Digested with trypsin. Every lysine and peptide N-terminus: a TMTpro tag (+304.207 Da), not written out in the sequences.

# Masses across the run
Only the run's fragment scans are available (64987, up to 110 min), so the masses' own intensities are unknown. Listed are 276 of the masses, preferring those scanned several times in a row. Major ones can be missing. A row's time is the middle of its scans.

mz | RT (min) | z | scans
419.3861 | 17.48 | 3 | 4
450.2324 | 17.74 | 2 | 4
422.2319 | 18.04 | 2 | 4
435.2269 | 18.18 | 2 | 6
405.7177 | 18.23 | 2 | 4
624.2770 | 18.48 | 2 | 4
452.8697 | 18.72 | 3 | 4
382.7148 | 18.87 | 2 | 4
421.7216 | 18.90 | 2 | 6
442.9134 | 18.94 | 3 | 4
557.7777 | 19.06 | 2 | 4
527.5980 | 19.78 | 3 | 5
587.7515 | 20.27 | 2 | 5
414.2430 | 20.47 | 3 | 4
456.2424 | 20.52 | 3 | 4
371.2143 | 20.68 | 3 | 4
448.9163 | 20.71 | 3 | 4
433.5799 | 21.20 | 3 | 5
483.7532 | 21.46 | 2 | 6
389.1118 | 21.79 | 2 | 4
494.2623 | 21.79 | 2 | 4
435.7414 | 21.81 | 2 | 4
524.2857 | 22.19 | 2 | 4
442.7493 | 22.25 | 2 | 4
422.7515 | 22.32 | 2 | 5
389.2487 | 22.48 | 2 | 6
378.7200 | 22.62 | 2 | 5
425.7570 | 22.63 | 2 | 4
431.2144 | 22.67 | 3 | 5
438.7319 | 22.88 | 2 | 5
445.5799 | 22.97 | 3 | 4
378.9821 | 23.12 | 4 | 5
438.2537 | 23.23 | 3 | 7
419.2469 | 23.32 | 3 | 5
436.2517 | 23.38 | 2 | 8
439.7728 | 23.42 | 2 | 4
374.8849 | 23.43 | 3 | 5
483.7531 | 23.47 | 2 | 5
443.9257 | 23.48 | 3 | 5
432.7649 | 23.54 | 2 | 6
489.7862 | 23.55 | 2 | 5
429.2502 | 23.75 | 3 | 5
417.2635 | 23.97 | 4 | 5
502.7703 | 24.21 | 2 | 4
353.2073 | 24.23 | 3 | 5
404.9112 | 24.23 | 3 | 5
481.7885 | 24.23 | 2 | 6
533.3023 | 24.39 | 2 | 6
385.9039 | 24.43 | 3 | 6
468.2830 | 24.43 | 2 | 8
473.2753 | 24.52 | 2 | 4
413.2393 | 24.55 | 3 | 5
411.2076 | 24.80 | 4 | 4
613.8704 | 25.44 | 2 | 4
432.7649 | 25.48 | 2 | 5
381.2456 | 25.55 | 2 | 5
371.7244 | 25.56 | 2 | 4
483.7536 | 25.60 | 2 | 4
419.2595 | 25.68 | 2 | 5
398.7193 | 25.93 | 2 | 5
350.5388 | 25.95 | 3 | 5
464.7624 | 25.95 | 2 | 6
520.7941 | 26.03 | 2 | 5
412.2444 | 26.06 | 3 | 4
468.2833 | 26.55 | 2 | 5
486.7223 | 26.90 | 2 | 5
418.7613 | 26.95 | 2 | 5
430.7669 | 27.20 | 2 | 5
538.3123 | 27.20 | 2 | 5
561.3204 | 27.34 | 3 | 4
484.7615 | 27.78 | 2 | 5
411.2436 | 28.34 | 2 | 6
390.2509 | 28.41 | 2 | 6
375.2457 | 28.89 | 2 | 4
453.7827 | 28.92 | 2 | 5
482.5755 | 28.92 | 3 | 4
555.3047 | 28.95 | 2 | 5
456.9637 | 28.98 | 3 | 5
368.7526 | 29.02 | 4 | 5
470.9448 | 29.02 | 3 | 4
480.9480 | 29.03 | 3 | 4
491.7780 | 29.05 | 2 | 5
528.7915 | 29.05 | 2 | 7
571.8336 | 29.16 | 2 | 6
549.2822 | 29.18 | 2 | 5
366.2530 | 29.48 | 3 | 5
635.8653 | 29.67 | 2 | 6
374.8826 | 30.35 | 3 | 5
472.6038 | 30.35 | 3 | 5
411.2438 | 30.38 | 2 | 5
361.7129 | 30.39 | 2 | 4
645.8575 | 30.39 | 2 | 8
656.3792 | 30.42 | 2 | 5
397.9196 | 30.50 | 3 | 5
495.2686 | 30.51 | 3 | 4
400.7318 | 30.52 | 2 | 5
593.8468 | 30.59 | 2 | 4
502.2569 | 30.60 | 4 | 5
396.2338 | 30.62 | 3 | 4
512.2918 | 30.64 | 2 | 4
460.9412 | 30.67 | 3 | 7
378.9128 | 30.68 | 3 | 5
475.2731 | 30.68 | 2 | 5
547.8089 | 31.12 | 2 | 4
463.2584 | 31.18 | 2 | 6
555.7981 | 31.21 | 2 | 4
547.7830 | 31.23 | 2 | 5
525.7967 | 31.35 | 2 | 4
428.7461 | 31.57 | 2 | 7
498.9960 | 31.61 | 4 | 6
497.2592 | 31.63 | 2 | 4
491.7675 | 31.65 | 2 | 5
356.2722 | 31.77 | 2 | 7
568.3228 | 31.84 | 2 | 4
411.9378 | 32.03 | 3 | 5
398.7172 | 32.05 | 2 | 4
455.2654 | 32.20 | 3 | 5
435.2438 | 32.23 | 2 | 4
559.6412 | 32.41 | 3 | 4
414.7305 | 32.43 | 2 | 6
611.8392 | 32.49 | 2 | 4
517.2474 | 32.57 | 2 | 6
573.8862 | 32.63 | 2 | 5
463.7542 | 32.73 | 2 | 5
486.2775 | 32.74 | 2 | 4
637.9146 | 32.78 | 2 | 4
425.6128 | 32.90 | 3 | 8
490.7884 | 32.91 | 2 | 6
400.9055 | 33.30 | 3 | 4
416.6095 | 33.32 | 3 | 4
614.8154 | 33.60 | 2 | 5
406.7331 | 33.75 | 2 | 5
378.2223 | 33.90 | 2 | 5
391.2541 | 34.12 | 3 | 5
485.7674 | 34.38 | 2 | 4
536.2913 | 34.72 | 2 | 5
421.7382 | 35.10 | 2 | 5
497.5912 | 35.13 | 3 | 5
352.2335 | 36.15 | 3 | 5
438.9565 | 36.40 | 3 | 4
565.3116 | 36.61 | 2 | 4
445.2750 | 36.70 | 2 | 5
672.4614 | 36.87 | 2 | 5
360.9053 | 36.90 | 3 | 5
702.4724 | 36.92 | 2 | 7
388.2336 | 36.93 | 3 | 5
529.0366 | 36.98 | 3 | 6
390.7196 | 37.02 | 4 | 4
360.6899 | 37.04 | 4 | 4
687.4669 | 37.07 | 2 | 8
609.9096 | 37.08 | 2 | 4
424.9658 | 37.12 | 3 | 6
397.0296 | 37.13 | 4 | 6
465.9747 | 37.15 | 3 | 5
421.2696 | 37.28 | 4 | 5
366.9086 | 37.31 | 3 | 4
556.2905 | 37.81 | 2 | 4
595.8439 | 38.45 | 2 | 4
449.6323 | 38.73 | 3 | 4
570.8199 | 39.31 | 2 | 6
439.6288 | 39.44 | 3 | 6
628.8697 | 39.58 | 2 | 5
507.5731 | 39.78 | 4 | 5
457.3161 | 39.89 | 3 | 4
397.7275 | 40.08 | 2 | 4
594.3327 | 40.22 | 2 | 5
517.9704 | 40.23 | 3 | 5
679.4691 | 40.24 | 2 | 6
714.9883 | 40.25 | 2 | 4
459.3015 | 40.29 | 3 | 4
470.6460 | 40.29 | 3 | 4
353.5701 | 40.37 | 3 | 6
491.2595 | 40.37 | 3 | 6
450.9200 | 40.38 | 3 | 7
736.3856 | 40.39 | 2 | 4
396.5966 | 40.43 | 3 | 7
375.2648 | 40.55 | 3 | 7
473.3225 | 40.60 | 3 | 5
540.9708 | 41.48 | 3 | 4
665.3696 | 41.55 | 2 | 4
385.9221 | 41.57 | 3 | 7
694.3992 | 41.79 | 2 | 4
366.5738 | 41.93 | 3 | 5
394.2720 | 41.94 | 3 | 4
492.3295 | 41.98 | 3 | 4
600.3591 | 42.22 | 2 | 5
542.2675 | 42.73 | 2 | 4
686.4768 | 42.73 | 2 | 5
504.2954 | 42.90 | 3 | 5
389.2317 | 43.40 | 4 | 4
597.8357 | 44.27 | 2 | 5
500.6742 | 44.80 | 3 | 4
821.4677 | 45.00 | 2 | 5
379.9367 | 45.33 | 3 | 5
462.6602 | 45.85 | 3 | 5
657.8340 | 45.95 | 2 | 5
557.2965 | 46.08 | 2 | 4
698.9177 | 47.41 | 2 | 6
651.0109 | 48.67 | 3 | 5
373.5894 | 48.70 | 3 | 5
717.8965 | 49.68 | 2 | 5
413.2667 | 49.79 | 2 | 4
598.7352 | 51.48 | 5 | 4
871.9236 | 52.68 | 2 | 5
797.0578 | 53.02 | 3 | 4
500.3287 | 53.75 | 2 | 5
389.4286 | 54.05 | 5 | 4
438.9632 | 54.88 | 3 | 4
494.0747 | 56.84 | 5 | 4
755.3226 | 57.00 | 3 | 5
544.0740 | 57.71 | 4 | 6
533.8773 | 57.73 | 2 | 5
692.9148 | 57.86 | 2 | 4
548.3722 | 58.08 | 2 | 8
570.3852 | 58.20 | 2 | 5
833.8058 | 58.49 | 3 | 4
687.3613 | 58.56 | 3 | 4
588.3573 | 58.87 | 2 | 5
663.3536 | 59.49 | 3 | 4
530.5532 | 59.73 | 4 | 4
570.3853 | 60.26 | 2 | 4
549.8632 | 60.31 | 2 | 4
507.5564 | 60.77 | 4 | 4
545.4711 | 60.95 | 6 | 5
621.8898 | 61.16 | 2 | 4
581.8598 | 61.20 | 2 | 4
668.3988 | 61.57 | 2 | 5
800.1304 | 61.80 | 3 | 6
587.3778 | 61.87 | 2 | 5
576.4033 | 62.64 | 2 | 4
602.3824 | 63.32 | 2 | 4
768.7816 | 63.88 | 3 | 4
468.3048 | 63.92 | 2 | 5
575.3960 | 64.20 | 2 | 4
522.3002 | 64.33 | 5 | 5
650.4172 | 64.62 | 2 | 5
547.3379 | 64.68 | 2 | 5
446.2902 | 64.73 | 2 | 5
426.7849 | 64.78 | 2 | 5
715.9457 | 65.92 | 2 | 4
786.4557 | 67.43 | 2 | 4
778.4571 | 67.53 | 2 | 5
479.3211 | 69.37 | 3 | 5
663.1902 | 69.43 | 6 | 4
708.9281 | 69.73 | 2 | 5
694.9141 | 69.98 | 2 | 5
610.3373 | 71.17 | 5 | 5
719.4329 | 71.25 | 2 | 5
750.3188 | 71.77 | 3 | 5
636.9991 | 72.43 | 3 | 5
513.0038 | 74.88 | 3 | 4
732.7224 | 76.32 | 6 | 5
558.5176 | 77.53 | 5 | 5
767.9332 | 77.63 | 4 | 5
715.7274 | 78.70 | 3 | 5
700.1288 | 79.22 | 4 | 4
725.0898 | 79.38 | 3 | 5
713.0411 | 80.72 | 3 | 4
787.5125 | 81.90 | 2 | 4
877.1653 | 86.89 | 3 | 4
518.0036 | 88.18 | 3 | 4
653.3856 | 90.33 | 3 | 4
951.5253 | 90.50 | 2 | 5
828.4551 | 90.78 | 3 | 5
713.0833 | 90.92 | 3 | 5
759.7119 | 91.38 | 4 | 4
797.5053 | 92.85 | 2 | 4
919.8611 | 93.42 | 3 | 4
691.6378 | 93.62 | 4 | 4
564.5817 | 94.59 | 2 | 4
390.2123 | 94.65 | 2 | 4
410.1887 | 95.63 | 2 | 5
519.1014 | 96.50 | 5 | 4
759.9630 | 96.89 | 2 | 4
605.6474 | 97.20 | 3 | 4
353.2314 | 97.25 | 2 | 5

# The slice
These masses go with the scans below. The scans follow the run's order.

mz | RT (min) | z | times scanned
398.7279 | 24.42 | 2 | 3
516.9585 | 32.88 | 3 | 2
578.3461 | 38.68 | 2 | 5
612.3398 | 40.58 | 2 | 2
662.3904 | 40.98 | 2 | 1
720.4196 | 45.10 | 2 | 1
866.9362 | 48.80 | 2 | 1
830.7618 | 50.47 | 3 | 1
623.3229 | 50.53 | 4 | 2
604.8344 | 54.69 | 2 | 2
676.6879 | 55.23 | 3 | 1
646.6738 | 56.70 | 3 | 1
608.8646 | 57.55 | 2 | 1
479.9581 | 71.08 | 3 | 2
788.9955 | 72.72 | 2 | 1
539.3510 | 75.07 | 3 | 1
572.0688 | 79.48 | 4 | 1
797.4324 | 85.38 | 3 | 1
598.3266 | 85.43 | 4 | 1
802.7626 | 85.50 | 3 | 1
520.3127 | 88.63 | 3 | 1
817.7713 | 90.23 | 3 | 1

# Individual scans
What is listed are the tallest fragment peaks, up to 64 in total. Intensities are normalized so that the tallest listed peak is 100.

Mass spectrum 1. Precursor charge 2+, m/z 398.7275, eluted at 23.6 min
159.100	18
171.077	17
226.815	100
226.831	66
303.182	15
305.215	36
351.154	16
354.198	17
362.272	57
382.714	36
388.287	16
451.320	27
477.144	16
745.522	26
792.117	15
Ions assigned: none
Peptide matches: none found

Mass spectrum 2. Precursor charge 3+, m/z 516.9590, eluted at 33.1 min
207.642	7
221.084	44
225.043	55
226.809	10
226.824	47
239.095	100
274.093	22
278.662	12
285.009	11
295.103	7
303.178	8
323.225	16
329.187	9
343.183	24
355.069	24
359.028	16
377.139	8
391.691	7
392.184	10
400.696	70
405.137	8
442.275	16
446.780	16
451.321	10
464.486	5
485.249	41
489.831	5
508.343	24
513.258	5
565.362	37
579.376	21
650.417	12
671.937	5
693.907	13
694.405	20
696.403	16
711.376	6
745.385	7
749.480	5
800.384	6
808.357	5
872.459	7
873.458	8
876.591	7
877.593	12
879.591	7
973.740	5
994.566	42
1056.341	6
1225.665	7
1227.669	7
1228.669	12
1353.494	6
Ions assigned: b2++ at 278.66 | b3++ at 343.18 | b4-H2O++ at 391.69 | b4-NH3++ at 392.18 | b4++ at 400.70 | b1 at 442.28 | y1 at 451.32 | y2 at 508.34 | y3 at 579.38 | y4 at 650.42 | y5 at 749.48 | b4 at 800.38
Peptide matches:
1) HNEDVAAGK, probability 0.99

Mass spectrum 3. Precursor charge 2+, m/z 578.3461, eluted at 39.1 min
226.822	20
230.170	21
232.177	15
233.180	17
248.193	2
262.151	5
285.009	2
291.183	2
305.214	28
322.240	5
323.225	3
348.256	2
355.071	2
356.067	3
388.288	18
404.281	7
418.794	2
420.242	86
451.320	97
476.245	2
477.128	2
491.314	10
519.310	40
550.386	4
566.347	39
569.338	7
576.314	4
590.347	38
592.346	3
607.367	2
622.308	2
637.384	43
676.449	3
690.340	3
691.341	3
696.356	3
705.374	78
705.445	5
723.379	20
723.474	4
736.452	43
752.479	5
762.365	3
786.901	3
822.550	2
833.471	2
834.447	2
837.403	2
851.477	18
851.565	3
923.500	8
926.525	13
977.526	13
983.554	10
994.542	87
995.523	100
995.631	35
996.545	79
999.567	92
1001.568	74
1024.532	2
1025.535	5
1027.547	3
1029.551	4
Ions assigned: none
Peptide matches: none found

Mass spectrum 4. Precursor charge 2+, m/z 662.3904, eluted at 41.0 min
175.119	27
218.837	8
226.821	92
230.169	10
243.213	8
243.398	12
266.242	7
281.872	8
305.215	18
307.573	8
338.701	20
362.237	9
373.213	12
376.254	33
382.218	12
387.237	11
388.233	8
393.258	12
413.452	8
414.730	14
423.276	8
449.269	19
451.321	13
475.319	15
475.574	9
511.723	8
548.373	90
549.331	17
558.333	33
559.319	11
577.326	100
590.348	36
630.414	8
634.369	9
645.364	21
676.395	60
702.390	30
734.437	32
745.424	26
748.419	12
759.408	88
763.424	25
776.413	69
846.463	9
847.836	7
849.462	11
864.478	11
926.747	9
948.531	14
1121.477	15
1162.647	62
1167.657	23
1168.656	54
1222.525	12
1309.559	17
Ions assigned: intact tag at 305.22 | b1 at 376.25 | y1 at 451.32 | b2 at 475.32 | y2 at 548.37 | b3 at 590.35 | y4 at 734.44 | a5 at 748.42 | b5 at 776.41 | y5 at 849.46 | y6 at 948.53
Peptide matches:
1) AVDGEPK, probability 0.98

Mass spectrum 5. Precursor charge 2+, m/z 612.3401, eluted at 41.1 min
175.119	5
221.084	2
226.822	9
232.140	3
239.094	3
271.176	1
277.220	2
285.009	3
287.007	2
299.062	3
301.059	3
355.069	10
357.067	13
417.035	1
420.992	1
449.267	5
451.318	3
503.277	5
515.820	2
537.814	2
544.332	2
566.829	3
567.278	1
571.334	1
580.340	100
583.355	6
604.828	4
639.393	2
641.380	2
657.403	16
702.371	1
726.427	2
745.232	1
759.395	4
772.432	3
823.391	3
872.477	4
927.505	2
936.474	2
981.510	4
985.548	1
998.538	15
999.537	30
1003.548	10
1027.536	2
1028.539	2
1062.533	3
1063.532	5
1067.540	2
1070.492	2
Ions assigned: y1 at 175.12 | y2-NH3 at 271.18 | b2-CH4SO at 503.28 | b2 at 567.28 | precursor-CH4SO++ at 580.34 | y6 at 657.40 | b4-CH4SO at 702.37 | b5-CH4SO at 759.40 | y7 at 772.43 | b5 at 823.39 | b6-CH4SO at 872.48 | b6 at 936.47
Peptide matches:
1) M[Oxidation]DQAGIIR, probability 0.90

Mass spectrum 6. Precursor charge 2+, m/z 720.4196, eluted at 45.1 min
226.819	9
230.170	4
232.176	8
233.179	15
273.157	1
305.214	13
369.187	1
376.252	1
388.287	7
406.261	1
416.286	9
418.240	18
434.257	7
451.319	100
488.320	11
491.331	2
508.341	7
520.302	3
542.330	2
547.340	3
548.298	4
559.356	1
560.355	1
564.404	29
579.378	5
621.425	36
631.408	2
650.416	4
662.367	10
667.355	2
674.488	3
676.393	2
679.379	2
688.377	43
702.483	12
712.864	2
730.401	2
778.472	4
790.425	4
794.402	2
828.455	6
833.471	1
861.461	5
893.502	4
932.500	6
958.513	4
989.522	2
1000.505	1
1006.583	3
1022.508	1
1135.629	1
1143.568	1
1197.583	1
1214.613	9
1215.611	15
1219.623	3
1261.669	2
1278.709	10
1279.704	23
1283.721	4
Ions assigned: intact tag at 305.21 | a1 at 406.26 | b1 at 434.26 | y1 at 451.32 | y2 at 508.34 | b2 at 547.34 | y3 at 579.38 | y4 at 650.42 | b3 at 662.37 | y5 at 778.47 | b4 at 790.43 | a5 at 833.47 | b5 at 861.46 | y6 at 893.50 | b6 at 932.50 | b7 at 989.52 | y7 at 1006.58
Peptide matches:
1) EIDQAAGK, probability 0.99
Looks chimeric with: AGDM[Oxidation]VIDGSVR/2 at m/z 720.38, with y4 at 418.24 | b3 at 548.30 | b5 at 794.40 | b7 at 1022.51

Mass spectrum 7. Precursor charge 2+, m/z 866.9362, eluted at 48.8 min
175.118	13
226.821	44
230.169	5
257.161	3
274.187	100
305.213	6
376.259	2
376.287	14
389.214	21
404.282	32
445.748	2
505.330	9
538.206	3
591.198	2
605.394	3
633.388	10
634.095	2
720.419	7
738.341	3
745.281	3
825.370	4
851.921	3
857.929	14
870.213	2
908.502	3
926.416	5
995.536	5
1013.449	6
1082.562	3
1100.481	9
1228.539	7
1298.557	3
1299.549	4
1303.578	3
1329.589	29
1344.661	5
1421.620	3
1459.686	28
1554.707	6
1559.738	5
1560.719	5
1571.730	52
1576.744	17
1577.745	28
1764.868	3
Ions assigned: y1 at 175.12 | y2-NH3 at 257.16 | y2 at 274.19 | intact tag at 305.21 | a1 at 376.29 | y3 at 389.21 | b1 at 404.28 | b2 at 505.33 | a3 at 605.39 | b3 at 633.39 | b4 at 720.42 | y6 at 738.34 | y7 at 825.37 | precursor-H2O++ at 857.93 | b6 at 908.50 | y8 at 926.42 | b7 at 995.54 | y9 at 1013.45 | b8 at 1082.56 | y10 at 1100.48 | y11 at 1228.54 | y12 at 1329.59 | b10 at 1344.66 | b11 at 1459.69
Peptide matches:
1) VTQSSTSSFDDVR, probability 0.99

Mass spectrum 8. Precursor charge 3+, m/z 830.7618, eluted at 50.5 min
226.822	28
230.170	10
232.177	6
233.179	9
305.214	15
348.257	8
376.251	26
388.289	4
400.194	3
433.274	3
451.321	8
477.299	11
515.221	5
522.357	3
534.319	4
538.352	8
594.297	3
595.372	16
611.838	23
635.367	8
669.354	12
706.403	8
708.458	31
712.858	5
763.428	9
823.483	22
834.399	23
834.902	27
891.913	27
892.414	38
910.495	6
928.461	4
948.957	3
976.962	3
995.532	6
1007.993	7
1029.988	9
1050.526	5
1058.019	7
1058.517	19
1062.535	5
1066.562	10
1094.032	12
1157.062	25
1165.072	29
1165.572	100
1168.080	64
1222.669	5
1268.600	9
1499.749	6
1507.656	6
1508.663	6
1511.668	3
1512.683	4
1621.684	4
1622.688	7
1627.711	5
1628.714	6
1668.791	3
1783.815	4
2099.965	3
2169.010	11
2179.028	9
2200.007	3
Ions assigned: intact tag at 305.21 | a1 at 348.26 | b1 at 376.25 | DRAG internal at 400.19 | y1 at 451.32 | b2 at 477.30 | NEDR internal at 515.22 | b3 at 534.32 | y2 at 538.35 | y3 at 595.37 | y9++ at 611.84 | b4 at 635.37 | y10++ at 669.35 | b5 at 706.40 | y4 at 708.46 | b11++ at 712.86 | b6 at 763.43 | y5 at 823.48 | b14++ at 834.40 | b14++ isotope at 834.90 | b15++ at 891.91 | b15++ isotope at 892.41 | b7 at 910.50 | y15++ at 928.46 | b17++ at 976.96 | y7 at 995.53 | y18++ at 1058.02 | y8 at 1066.56 | y9 at 1222.67 | b10 at 1268.60
Peptide matches:
1) ATGTAGFNEDRAGDDLGSK, probability 0.99

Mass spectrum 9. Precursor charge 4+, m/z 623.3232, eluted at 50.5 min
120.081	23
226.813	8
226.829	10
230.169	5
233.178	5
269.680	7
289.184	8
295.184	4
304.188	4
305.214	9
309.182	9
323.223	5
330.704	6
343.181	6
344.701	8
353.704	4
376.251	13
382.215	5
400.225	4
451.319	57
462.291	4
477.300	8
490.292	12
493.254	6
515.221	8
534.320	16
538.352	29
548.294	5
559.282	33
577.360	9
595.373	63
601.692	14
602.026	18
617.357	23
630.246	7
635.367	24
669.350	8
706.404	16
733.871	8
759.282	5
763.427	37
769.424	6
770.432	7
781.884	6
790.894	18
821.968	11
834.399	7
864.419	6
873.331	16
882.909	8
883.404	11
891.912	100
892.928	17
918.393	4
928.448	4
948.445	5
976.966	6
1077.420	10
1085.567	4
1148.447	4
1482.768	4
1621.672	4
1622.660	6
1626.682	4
Same neutral mass as scan 8, in a different charge state and at about the same time. Shared peaks include scan 8's b6, b14++, b15++, b17++, y1, y2, y3 and y10++.
Ions assigned: imm F at 120.08 | y2++ at 269.68 | y3-H2O++ at 289.18 | intact tag at 305.21 | b1 at 376.25 | y1 at 451.32 | b2 at 477.30 | NEDR internal at 515.22 | b3 at 534.32 | y2 at 538.35 | y3-H2O at 577.36 | y3 at 595.37 | b4-H2O at 617.36 | b4 at 635.37 | y10++ at 669.35 | b5 at 706.40 | y11++ at 733.87 | b6 at 763.43 | y12-H2O++ at 781.88 | y12++ at 790.89 | b14++ at 834.40 | b15-H2O++ at 882.91 | b15-NH3++ at 883.40 | b15++ at 891.91 | b17++ at 976.97
Peptide matches:
1) ATGTAGFNEDRAGDDLGSK, probability 0.99

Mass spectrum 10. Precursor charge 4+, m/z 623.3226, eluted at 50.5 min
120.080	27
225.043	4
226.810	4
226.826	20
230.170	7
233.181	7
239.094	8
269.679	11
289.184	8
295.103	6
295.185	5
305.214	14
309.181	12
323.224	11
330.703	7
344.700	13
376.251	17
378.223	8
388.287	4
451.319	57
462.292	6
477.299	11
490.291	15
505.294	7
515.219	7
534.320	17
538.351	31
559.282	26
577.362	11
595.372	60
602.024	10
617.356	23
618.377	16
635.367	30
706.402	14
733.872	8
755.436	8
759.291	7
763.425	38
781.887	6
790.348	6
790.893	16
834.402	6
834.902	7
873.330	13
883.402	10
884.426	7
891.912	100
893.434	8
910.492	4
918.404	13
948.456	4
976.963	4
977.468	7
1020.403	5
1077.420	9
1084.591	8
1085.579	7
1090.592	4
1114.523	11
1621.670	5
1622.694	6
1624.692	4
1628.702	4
Same neutral mass as scan 8, in a different charge state and at about the same time. Shared peaks include scan 8's b6, b7, b14++, b15++, b17++, y1, y2 and y3.
Ions assigned: imm F at 120.08 | y2++ at 269.68 | y3-H2O++ at 289.18 | intact tag at 305.21 | b1 at 376.25 | y1 at 451.32 | b2 at 477.30 | NEDR internal at 515.22 | b3 at 534.32 | y2 at 538.35 | y3-H2O at 577.36 | y3 at 595.37 | b4-H2O at 617.36 | b4 at 635.37 | b5 at 706.40 | y11++ at 733.87 | b6 at 763.43 | y12-H2O++ at 781.89 | y12++ at 790.89 | b14++ at 834.40 | b14++ isotope at 834.90 | b15-NH3++ at 883.40 | y14-NH3++ at 884.43 | b15++ at 891.91 | b7 at 910.49 | b16++ at 948.46 | b17++ at 976.96 | b17++ isotope at 977.47
Peptide matches:
1) ATGTAGFNEDRAGDDLGSK, probability 0.99

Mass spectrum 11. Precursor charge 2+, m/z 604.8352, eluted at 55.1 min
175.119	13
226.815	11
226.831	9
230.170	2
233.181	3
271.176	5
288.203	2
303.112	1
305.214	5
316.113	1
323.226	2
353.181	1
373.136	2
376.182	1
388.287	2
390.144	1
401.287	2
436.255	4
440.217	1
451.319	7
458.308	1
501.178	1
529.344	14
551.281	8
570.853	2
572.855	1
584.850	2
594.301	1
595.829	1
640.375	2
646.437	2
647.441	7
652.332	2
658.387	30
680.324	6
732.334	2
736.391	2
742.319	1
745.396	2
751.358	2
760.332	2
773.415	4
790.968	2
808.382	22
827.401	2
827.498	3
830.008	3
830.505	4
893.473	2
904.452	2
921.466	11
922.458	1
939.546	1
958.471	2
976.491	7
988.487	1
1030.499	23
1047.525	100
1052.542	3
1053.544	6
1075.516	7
Against scan 5, the neutral mass is about 15.01 Da lighter. Recurring here: that scan's y1. Shifted by that mass: scan 5's b5 to 808.38, b6 to 921.47.
Ions assigned: y1 at 175.12 | y2-NH3 at 271.18 | y2 at 288.20 | intact tag at 305.21 | DQ[Deamidated]A internal at 316.11 | DQ[Deamidated]AG internal at 373.14 | y3 at 401.29 | b1 at 436.26 | y4 at 458.31 | y5 at 529.34 | b2 at 551.28 | precursor-H2O++ at 595.83 | a3 at 652.33 | y6 at 658.39 | b3 at 680.32 | b4 at 751.36 | y7 at 773.42 | b5 at 808.38 | a6 at 893.47 | b6 at 921.47
Peptide matches:
1) MDQ[Deamidated]AGIIR, probability 0.99

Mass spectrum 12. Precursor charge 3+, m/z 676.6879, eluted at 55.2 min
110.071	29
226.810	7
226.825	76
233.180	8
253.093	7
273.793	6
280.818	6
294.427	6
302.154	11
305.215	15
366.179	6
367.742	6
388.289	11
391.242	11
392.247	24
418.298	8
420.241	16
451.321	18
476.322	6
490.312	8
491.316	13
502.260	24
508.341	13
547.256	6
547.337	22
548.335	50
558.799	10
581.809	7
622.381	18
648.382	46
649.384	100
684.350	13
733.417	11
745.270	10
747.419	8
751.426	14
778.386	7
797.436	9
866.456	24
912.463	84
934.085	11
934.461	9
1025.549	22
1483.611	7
Ions assigned: imm H at 110.07 | HD internal at 253.09 | intact tag at 305.22 | DIH internal at 366.18 | a1 at 392.25 | b1 at 420.24 | y1 at 451.32 | y2-NH3 at 491.32 | y6++ at 502.26 | y2 at 508.34 | y7++ at 558.80 | b7++ at 581.81 | y3 at 622.38 | b3 at 684.35 | y4-H2O at 733.42 | y4 at 751.43 | b4 at 797.44 | y5 at 866.46 | b5 at 912.46 | b6 at 1025.55
Peptide matches:
1) DYTLDIHDENGK, probability 0.99

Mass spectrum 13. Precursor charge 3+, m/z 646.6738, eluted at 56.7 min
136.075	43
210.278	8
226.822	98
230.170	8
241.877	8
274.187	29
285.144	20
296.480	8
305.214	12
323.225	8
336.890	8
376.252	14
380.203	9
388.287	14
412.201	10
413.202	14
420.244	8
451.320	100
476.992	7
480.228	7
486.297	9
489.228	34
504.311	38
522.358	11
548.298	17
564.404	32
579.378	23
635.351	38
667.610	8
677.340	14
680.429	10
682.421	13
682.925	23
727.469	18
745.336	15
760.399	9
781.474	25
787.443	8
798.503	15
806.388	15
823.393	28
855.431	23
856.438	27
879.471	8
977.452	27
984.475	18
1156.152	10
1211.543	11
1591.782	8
Ions assigned: imm Y at 136.08 | y2-NH3++ at 274.19 | intact tag at 305.21 | b1 at 420.24 | y1 at 451.32 | b2 at 548.30 | y2 at 564.40 | b3 at 677.34 | y3 at 727.47 | y4-NH3 at 781.47 | y4 at 798.50 | b4 at 806.39 | b6 at 977.45 | b8 at 1211.54
Peptide matches:
1) DQEENGYAYIK, probability 0.99

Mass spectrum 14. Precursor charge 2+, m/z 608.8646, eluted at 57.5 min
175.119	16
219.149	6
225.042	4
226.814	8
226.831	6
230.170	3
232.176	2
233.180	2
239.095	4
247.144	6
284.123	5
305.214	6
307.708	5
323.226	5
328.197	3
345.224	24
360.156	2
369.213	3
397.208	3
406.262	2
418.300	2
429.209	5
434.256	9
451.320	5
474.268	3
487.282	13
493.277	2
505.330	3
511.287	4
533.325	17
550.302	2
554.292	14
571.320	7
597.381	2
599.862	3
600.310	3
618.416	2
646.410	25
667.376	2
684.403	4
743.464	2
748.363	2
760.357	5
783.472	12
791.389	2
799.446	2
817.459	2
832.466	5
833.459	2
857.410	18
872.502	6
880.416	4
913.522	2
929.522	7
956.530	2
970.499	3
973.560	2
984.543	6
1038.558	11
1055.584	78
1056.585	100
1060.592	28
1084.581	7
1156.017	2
Ions assigned: y1 at 175.12 | PEG internal at 284.12 | intact tag at 305.21 | y3-NH3 at 328.20 | y3 at 345.22 | LPEG internal at 397.21 | a1 at 406.26 | b1 at 434.26 | y4 at 474.27 | a2 at 505.33 | b2 at 533.33 | y5-NH3 at 554.29 | y5 at 571.32 | precursor-H2O++ at 599.86 | a3 at 618.42 | b3 at 646.41 | y6-NH3 at 667.38 | y6 at 684.40 | b4 at 743.46 | y7 at 783.47 | b5 at 872.50 | b6 at 929.52
Peptide matches:
1) EVLPEGIR, probability 0.99

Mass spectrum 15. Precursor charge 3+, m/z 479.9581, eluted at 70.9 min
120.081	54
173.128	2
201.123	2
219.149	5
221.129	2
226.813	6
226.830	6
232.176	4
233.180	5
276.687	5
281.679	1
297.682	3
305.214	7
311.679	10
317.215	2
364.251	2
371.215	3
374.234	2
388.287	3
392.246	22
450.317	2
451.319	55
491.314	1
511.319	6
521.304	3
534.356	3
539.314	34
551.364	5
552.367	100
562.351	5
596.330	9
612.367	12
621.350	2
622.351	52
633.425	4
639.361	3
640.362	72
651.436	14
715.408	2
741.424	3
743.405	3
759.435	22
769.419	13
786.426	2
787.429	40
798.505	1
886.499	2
Ions assigned: imm F at 120.08 | VT-CO internal at 173.13 | VT internal at 201.12 | y2++ at 276.69 | intact tag at 305.21 | y3-H2O++ at 317.22 | a1 at 364.25 | b1 at 392.25 | y1 at 451.32 | a2 at 511.32 | b2-H2O at 521.30 | y2-H2O at 534.36 | b2 at 539.31 | y2 at 552.37 | a3 at 612.37 | b3-H2O at 622.35 | y3-H2O at 633.43 | b3 at 640.36 | y3 at 651.44 | a4 at 759.44 | b4-H2O at 769.42 | b4 at 787.43 | y4 at 798.51 | b5 at 886.50
Peptide matches:
1) SFTFVTK, probability 0.99

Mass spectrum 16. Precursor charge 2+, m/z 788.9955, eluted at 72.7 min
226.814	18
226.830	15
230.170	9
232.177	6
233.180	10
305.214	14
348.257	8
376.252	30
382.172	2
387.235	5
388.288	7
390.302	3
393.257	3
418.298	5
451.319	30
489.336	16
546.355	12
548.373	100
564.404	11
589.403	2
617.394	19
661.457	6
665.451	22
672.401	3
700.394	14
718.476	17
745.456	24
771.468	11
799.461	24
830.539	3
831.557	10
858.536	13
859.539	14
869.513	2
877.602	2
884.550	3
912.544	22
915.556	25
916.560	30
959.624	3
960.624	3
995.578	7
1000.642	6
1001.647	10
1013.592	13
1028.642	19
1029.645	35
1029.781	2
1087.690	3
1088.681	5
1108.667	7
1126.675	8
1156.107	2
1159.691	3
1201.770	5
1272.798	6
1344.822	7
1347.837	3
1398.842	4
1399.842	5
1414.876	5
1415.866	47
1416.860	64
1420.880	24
Ions assigned: intact tag at 305.21 | a1 at 348.26 | b1 at 376.25 | y1 at 451.32 | b2 at 489.34 | b3 at 546.36 | y2 at 548.37 | a4 at 589.40 | b4 at 617.39 | y3 at 661.46 | y4 at 718.48 | b5 at 745.46 | a6 at 830.54 | y5 at 831.56 | b6 at 858.54 | b6 isotope at 859.54 | b7 at 915.56 | b7 isotope at 916.56 | y6 at 959.62 | y6 isotope at 960.62 | a8 at 1000.64 | a8 isotope at 1001.65 | b8 at 1028.64 | b8 isotope at 1029.65 | b9-NH3 at 1108.67
Peptide matches:
1) ALGAQLGLPK via the M+1 peak, probability 0.90

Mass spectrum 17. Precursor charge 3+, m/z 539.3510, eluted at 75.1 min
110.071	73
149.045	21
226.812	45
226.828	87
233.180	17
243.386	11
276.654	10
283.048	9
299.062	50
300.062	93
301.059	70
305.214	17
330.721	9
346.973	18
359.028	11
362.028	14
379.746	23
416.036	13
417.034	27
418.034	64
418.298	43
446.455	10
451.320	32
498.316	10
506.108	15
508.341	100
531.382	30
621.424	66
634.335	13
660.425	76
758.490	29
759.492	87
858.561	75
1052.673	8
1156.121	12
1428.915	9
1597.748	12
Ions assigned: imm H at 110.07 | intact tag at 305.21 | y4++ at 379.75 | b1 at 418.30 | y1 at 451.32 | b6++ at 498.32 | y2 at 508.34 | b2 at 531.38 | y3 at 621.42 | b3 at 660.43 | y4 at 758.49 | b4 at 759.49 | b5 at 858.56
Peptide matches:
1) LIEVVHIGK, probability 0.99

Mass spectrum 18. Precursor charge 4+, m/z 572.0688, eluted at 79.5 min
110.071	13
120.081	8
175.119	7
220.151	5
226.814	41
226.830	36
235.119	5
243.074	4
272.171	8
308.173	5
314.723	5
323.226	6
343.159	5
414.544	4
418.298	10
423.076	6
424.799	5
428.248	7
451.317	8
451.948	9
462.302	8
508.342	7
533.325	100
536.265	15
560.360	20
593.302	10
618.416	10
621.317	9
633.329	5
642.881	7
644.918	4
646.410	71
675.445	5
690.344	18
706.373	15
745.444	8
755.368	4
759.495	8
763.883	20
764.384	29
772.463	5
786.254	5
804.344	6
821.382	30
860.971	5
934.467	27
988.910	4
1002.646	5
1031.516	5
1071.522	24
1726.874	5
Ions assigned: imm H at 110.07 | y1 at 175.12 | HP internal at 235.12 | y2 at 272.17 | GIH internal at 308.17 | N[Deamidated]GIG internal at 343.16 | y11+++ at 414.54 | b1 at 418.30 | b2 at 533.33 | y9++ at 536.27 | a3 at 618.42 | y11++ at 621.32 | y5 at 633.33 | b3 at 646.41 | y6 at 690.34 | y13++ at 706.37 | y14-NH3++ at 755.37 | b4 at 759.50 | y14++ at 763.88 | y14++ isotope at 764.38 | y7 at 821.38 | y8 at 934.47 | y9 at 1071.52
Peptide matches:
1) LDLIN[Deamidated]GIGIHLMGHSHPR, probability 0.90

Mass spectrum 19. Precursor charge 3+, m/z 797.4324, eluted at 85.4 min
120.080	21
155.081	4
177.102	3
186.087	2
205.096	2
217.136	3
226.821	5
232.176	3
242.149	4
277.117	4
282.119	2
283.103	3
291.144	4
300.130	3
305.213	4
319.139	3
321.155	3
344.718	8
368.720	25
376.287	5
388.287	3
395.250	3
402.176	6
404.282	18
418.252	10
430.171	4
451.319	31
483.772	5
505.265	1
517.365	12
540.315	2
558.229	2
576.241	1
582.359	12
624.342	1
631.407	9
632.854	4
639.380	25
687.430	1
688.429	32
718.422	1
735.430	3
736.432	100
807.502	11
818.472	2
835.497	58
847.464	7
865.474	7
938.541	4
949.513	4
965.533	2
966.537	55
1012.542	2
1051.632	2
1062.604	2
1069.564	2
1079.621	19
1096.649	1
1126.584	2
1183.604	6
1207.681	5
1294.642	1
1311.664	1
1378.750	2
Ions assigned: imm F at 120.08 | PG internal at 155.08 | GF-CO internal at 177.10 | QG internal at 186.09 | GF internal at 205.10 | IQ internal at 242.15 | FE internal at 277.12 | QGGG internal at 300.13 | intact tag at 305.21 | NGF internal at 319.14 | y4++ at 368.72 | a1 at 376.29 | b1 at 404.28 | y1 at 451.32 | b2 at 517.37 | y2 at 582.36 | b3 at 631.41 | y3 at 639.38 | b4 at 688.43 | y4-H2O at 718.42 | y4 at 736.43 | a5 at 807.50 | b5-NH3 at 818.47 | b5 at 835.50 | y5-H2O at 847.46 | y5 at 865.47 | a6 at 938.54 | b6-NH3 at 949.51 | b6 at 966.54 | y6 at 1012.54 | a7 at 1051.63 | b7-NH3 at 1062.60 | y7 at 1069.56 | b7 at 1079.62 | y8 at 1126.58 | y9 at 1183.60 | b8 at 1207.68 | y10-NH3 at 1294.64 | y10 at 1311.66 | b11 at 1378.75
Peptide matches:
1) VINGFMIQGGGFEPGMK, probability 0.99

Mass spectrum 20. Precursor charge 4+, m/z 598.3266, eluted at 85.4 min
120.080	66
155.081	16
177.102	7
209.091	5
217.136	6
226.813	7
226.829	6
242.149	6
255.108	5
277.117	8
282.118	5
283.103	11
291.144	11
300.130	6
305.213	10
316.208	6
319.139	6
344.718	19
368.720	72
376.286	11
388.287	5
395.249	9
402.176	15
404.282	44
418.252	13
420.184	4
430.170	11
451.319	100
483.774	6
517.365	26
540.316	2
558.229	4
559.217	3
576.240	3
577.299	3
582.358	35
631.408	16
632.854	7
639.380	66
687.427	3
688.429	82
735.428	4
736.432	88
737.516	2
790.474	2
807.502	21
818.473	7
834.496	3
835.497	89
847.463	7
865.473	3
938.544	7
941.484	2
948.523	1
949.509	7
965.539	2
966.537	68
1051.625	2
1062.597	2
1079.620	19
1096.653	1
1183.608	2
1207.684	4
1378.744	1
Same neutral mass as scan 19, at another charge and at about the same time. The peaks in common include that scan's b11, y1, y2, y3, y4, y4++, y5 and y9.
Ions assigned: imm F at 120.08 | PG internal at 155.08 | IQ internal at 242.15 | FE internal at 277.12 | QGGG internal at 300.13 | intact tag at 305.21 | NGF internal at 319.14 | y4++ at 368.72 | a1 at 376.29 | b1 at 404.28 | y1 at 451.32 | b2 at 517.37 | y2 at 582.36 | b3 at 631.41 | y3 at 639.38 | b4 at 688.43 | y4 at 736.43 | a5 at 807.50 | b5-NH3 at 818.47 | b5 at 835.50 | y5-H2O at 847.46 | y5 at 865.47 | a6 at 938.54 | b6-H2O at 948.52 | b6-NH3 at 949.51 | b6 at 966.54 | a7 at 1051.63 | b7-NH3 at 1062.60 | b7 at 1079.62 | y9 at 1183.61 | b8 at 1207.68 | b11 at 1378.74
Peptide matches:
1) VINGFMIQGGGFEPGMK, probability 0.99

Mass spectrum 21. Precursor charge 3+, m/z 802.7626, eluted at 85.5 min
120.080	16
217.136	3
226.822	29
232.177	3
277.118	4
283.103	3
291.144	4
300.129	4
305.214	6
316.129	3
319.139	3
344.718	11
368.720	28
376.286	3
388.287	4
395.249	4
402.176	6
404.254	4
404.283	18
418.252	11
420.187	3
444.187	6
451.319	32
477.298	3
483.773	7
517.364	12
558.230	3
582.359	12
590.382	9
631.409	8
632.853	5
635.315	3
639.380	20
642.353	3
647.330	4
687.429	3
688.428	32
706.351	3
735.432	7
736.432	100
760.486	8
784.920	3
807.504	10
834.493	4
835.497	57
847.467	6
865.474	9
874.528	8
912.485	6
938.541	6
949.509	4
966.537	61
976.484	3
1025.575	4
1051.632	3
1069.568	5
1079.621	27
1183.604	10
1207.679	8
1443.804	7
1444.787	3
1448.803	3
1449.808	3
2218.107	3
Compared with scan 20, this peptide measures about 15.99 Da heavier. The peaks in common include scan 20's b5, y1, y2, y3, y4, y4++, y5 and y9.
Ions assigned: imm F at 120.08 | FE internal at 277.12 | QGGG internal at 300.13 | intact tag at 305.21 | NGF internal at 319.14 | y4++ at 368.72 | a1 at 376.29 | b1 at 404.28 | y1 at 451.32 | b2 at 517.36 | y2 at 582.36 | b3 at 631.41 | y3 at 639.38 | y10-H2O++ at 647.33 | b4 at 688.43 | y4 at 736.43 | a5 at 807.50 | b5 at 835.50 | y5-H2O at 847.47 | y5 at 865.47 | y7 at 1069.57 | y9 at 1183.60
Peptide matches:
1) VINGFM[Oxidation]IQGGGFEPGMK, probability 0.99

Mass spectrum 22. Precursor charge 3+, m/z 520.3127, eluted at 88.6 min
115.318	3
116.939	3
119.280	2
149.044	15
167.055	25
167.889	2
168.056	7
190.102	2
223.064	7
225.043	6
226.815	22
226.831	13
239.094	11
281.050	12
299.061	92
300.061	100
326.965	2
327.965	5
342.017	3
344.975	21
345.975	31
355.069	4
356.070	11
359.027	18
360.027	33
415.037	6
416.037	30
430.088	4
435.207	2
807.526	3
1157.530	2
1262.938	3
Ions assigned: none
Peptide matches: unidentified

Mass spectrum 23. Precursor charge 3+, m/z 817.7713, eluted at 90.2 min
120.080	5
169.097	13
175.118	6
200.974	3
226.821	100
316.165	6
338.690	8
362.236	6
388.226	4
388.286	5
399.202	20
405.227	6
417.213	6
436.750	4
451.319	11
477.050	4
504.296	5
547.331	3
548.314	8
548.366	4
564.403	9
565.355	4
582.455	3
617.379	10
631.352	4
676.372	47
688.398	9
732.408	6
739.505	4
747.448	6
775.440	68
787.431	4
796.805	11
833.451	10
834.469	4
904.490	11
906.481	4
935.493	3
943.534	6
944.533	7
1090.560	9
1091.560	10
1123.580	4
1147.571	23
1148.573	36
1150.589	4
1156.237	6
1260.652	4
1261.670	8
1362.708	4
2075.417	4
Ions assigned: imm F at 120.08 | PA internal at 169.10 | y1 at 175.12 | PAF internal at 316.17 | b1 at 362.24 | y3 at 405.23 | PAFT internal at 417.21 | y4 at 504.30 | b2 at 548.31 | y5 at 617.38 | b3 at 676.37 | y6 at 732.41 | a4 at 747.45 | b4 at 775.44 | y7 at 833.45 | y8 at 904.49 | b6 at 943.53 | b6 isotope at 944.53 | y10 at 1090.56 | y10 isotope at 1091.56 | y11 at 1147.57 | y12 at 1260.65
Peptide matches:
1) GWQVPAFTLGGEATDIVVMR, probability 0.99

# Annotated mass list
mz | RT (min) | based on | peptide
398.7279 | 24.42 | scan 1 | unlabelled
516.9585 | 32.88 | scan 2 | HNEDVAAGK
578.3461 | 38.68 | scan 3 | unlabelled
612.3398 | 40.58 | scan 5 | M[Oxidation]DQAGIIR
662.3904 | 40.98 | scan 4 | AVDGEPK
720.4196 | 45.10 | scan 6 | EIDQAAGK
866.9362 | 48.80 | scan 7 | VTQSSTSSFDDVR
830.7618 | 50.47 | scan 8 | ATGTAGFNEDRAGDDLGSK
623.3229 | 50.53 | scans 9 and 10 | ATGTAGFNEDRAGDDLGSK
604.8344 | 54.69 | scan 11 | MDQ[Deamidated]AGIIR
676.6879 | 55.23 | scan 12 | DYTLDIHDENGK
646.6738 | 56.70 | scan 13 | DQEENGYAYIK
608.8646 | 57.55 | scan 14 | EVLPEGIR
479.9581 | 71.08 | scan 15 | SFTFVTK
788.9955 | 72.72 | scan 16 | ALGAQLGLPK via the M+1 peak
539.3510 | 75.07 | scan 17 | LIEVVHIGK
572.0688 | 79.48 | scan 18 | LDLIN[Deamidated]GIGIHLMGHSHPR
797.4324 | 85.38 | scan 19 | VINGFMIQGGGFEPGMK
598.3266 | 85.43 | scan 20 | VINGFMIQGGGFEPGMK
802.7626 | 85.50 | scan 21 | VINGFM[Oxidation]IQGGGFEPGMK
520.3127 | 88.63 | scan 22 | unlabelled
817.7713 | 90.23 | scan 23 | GWQVPAFTLGGEATDIVVMR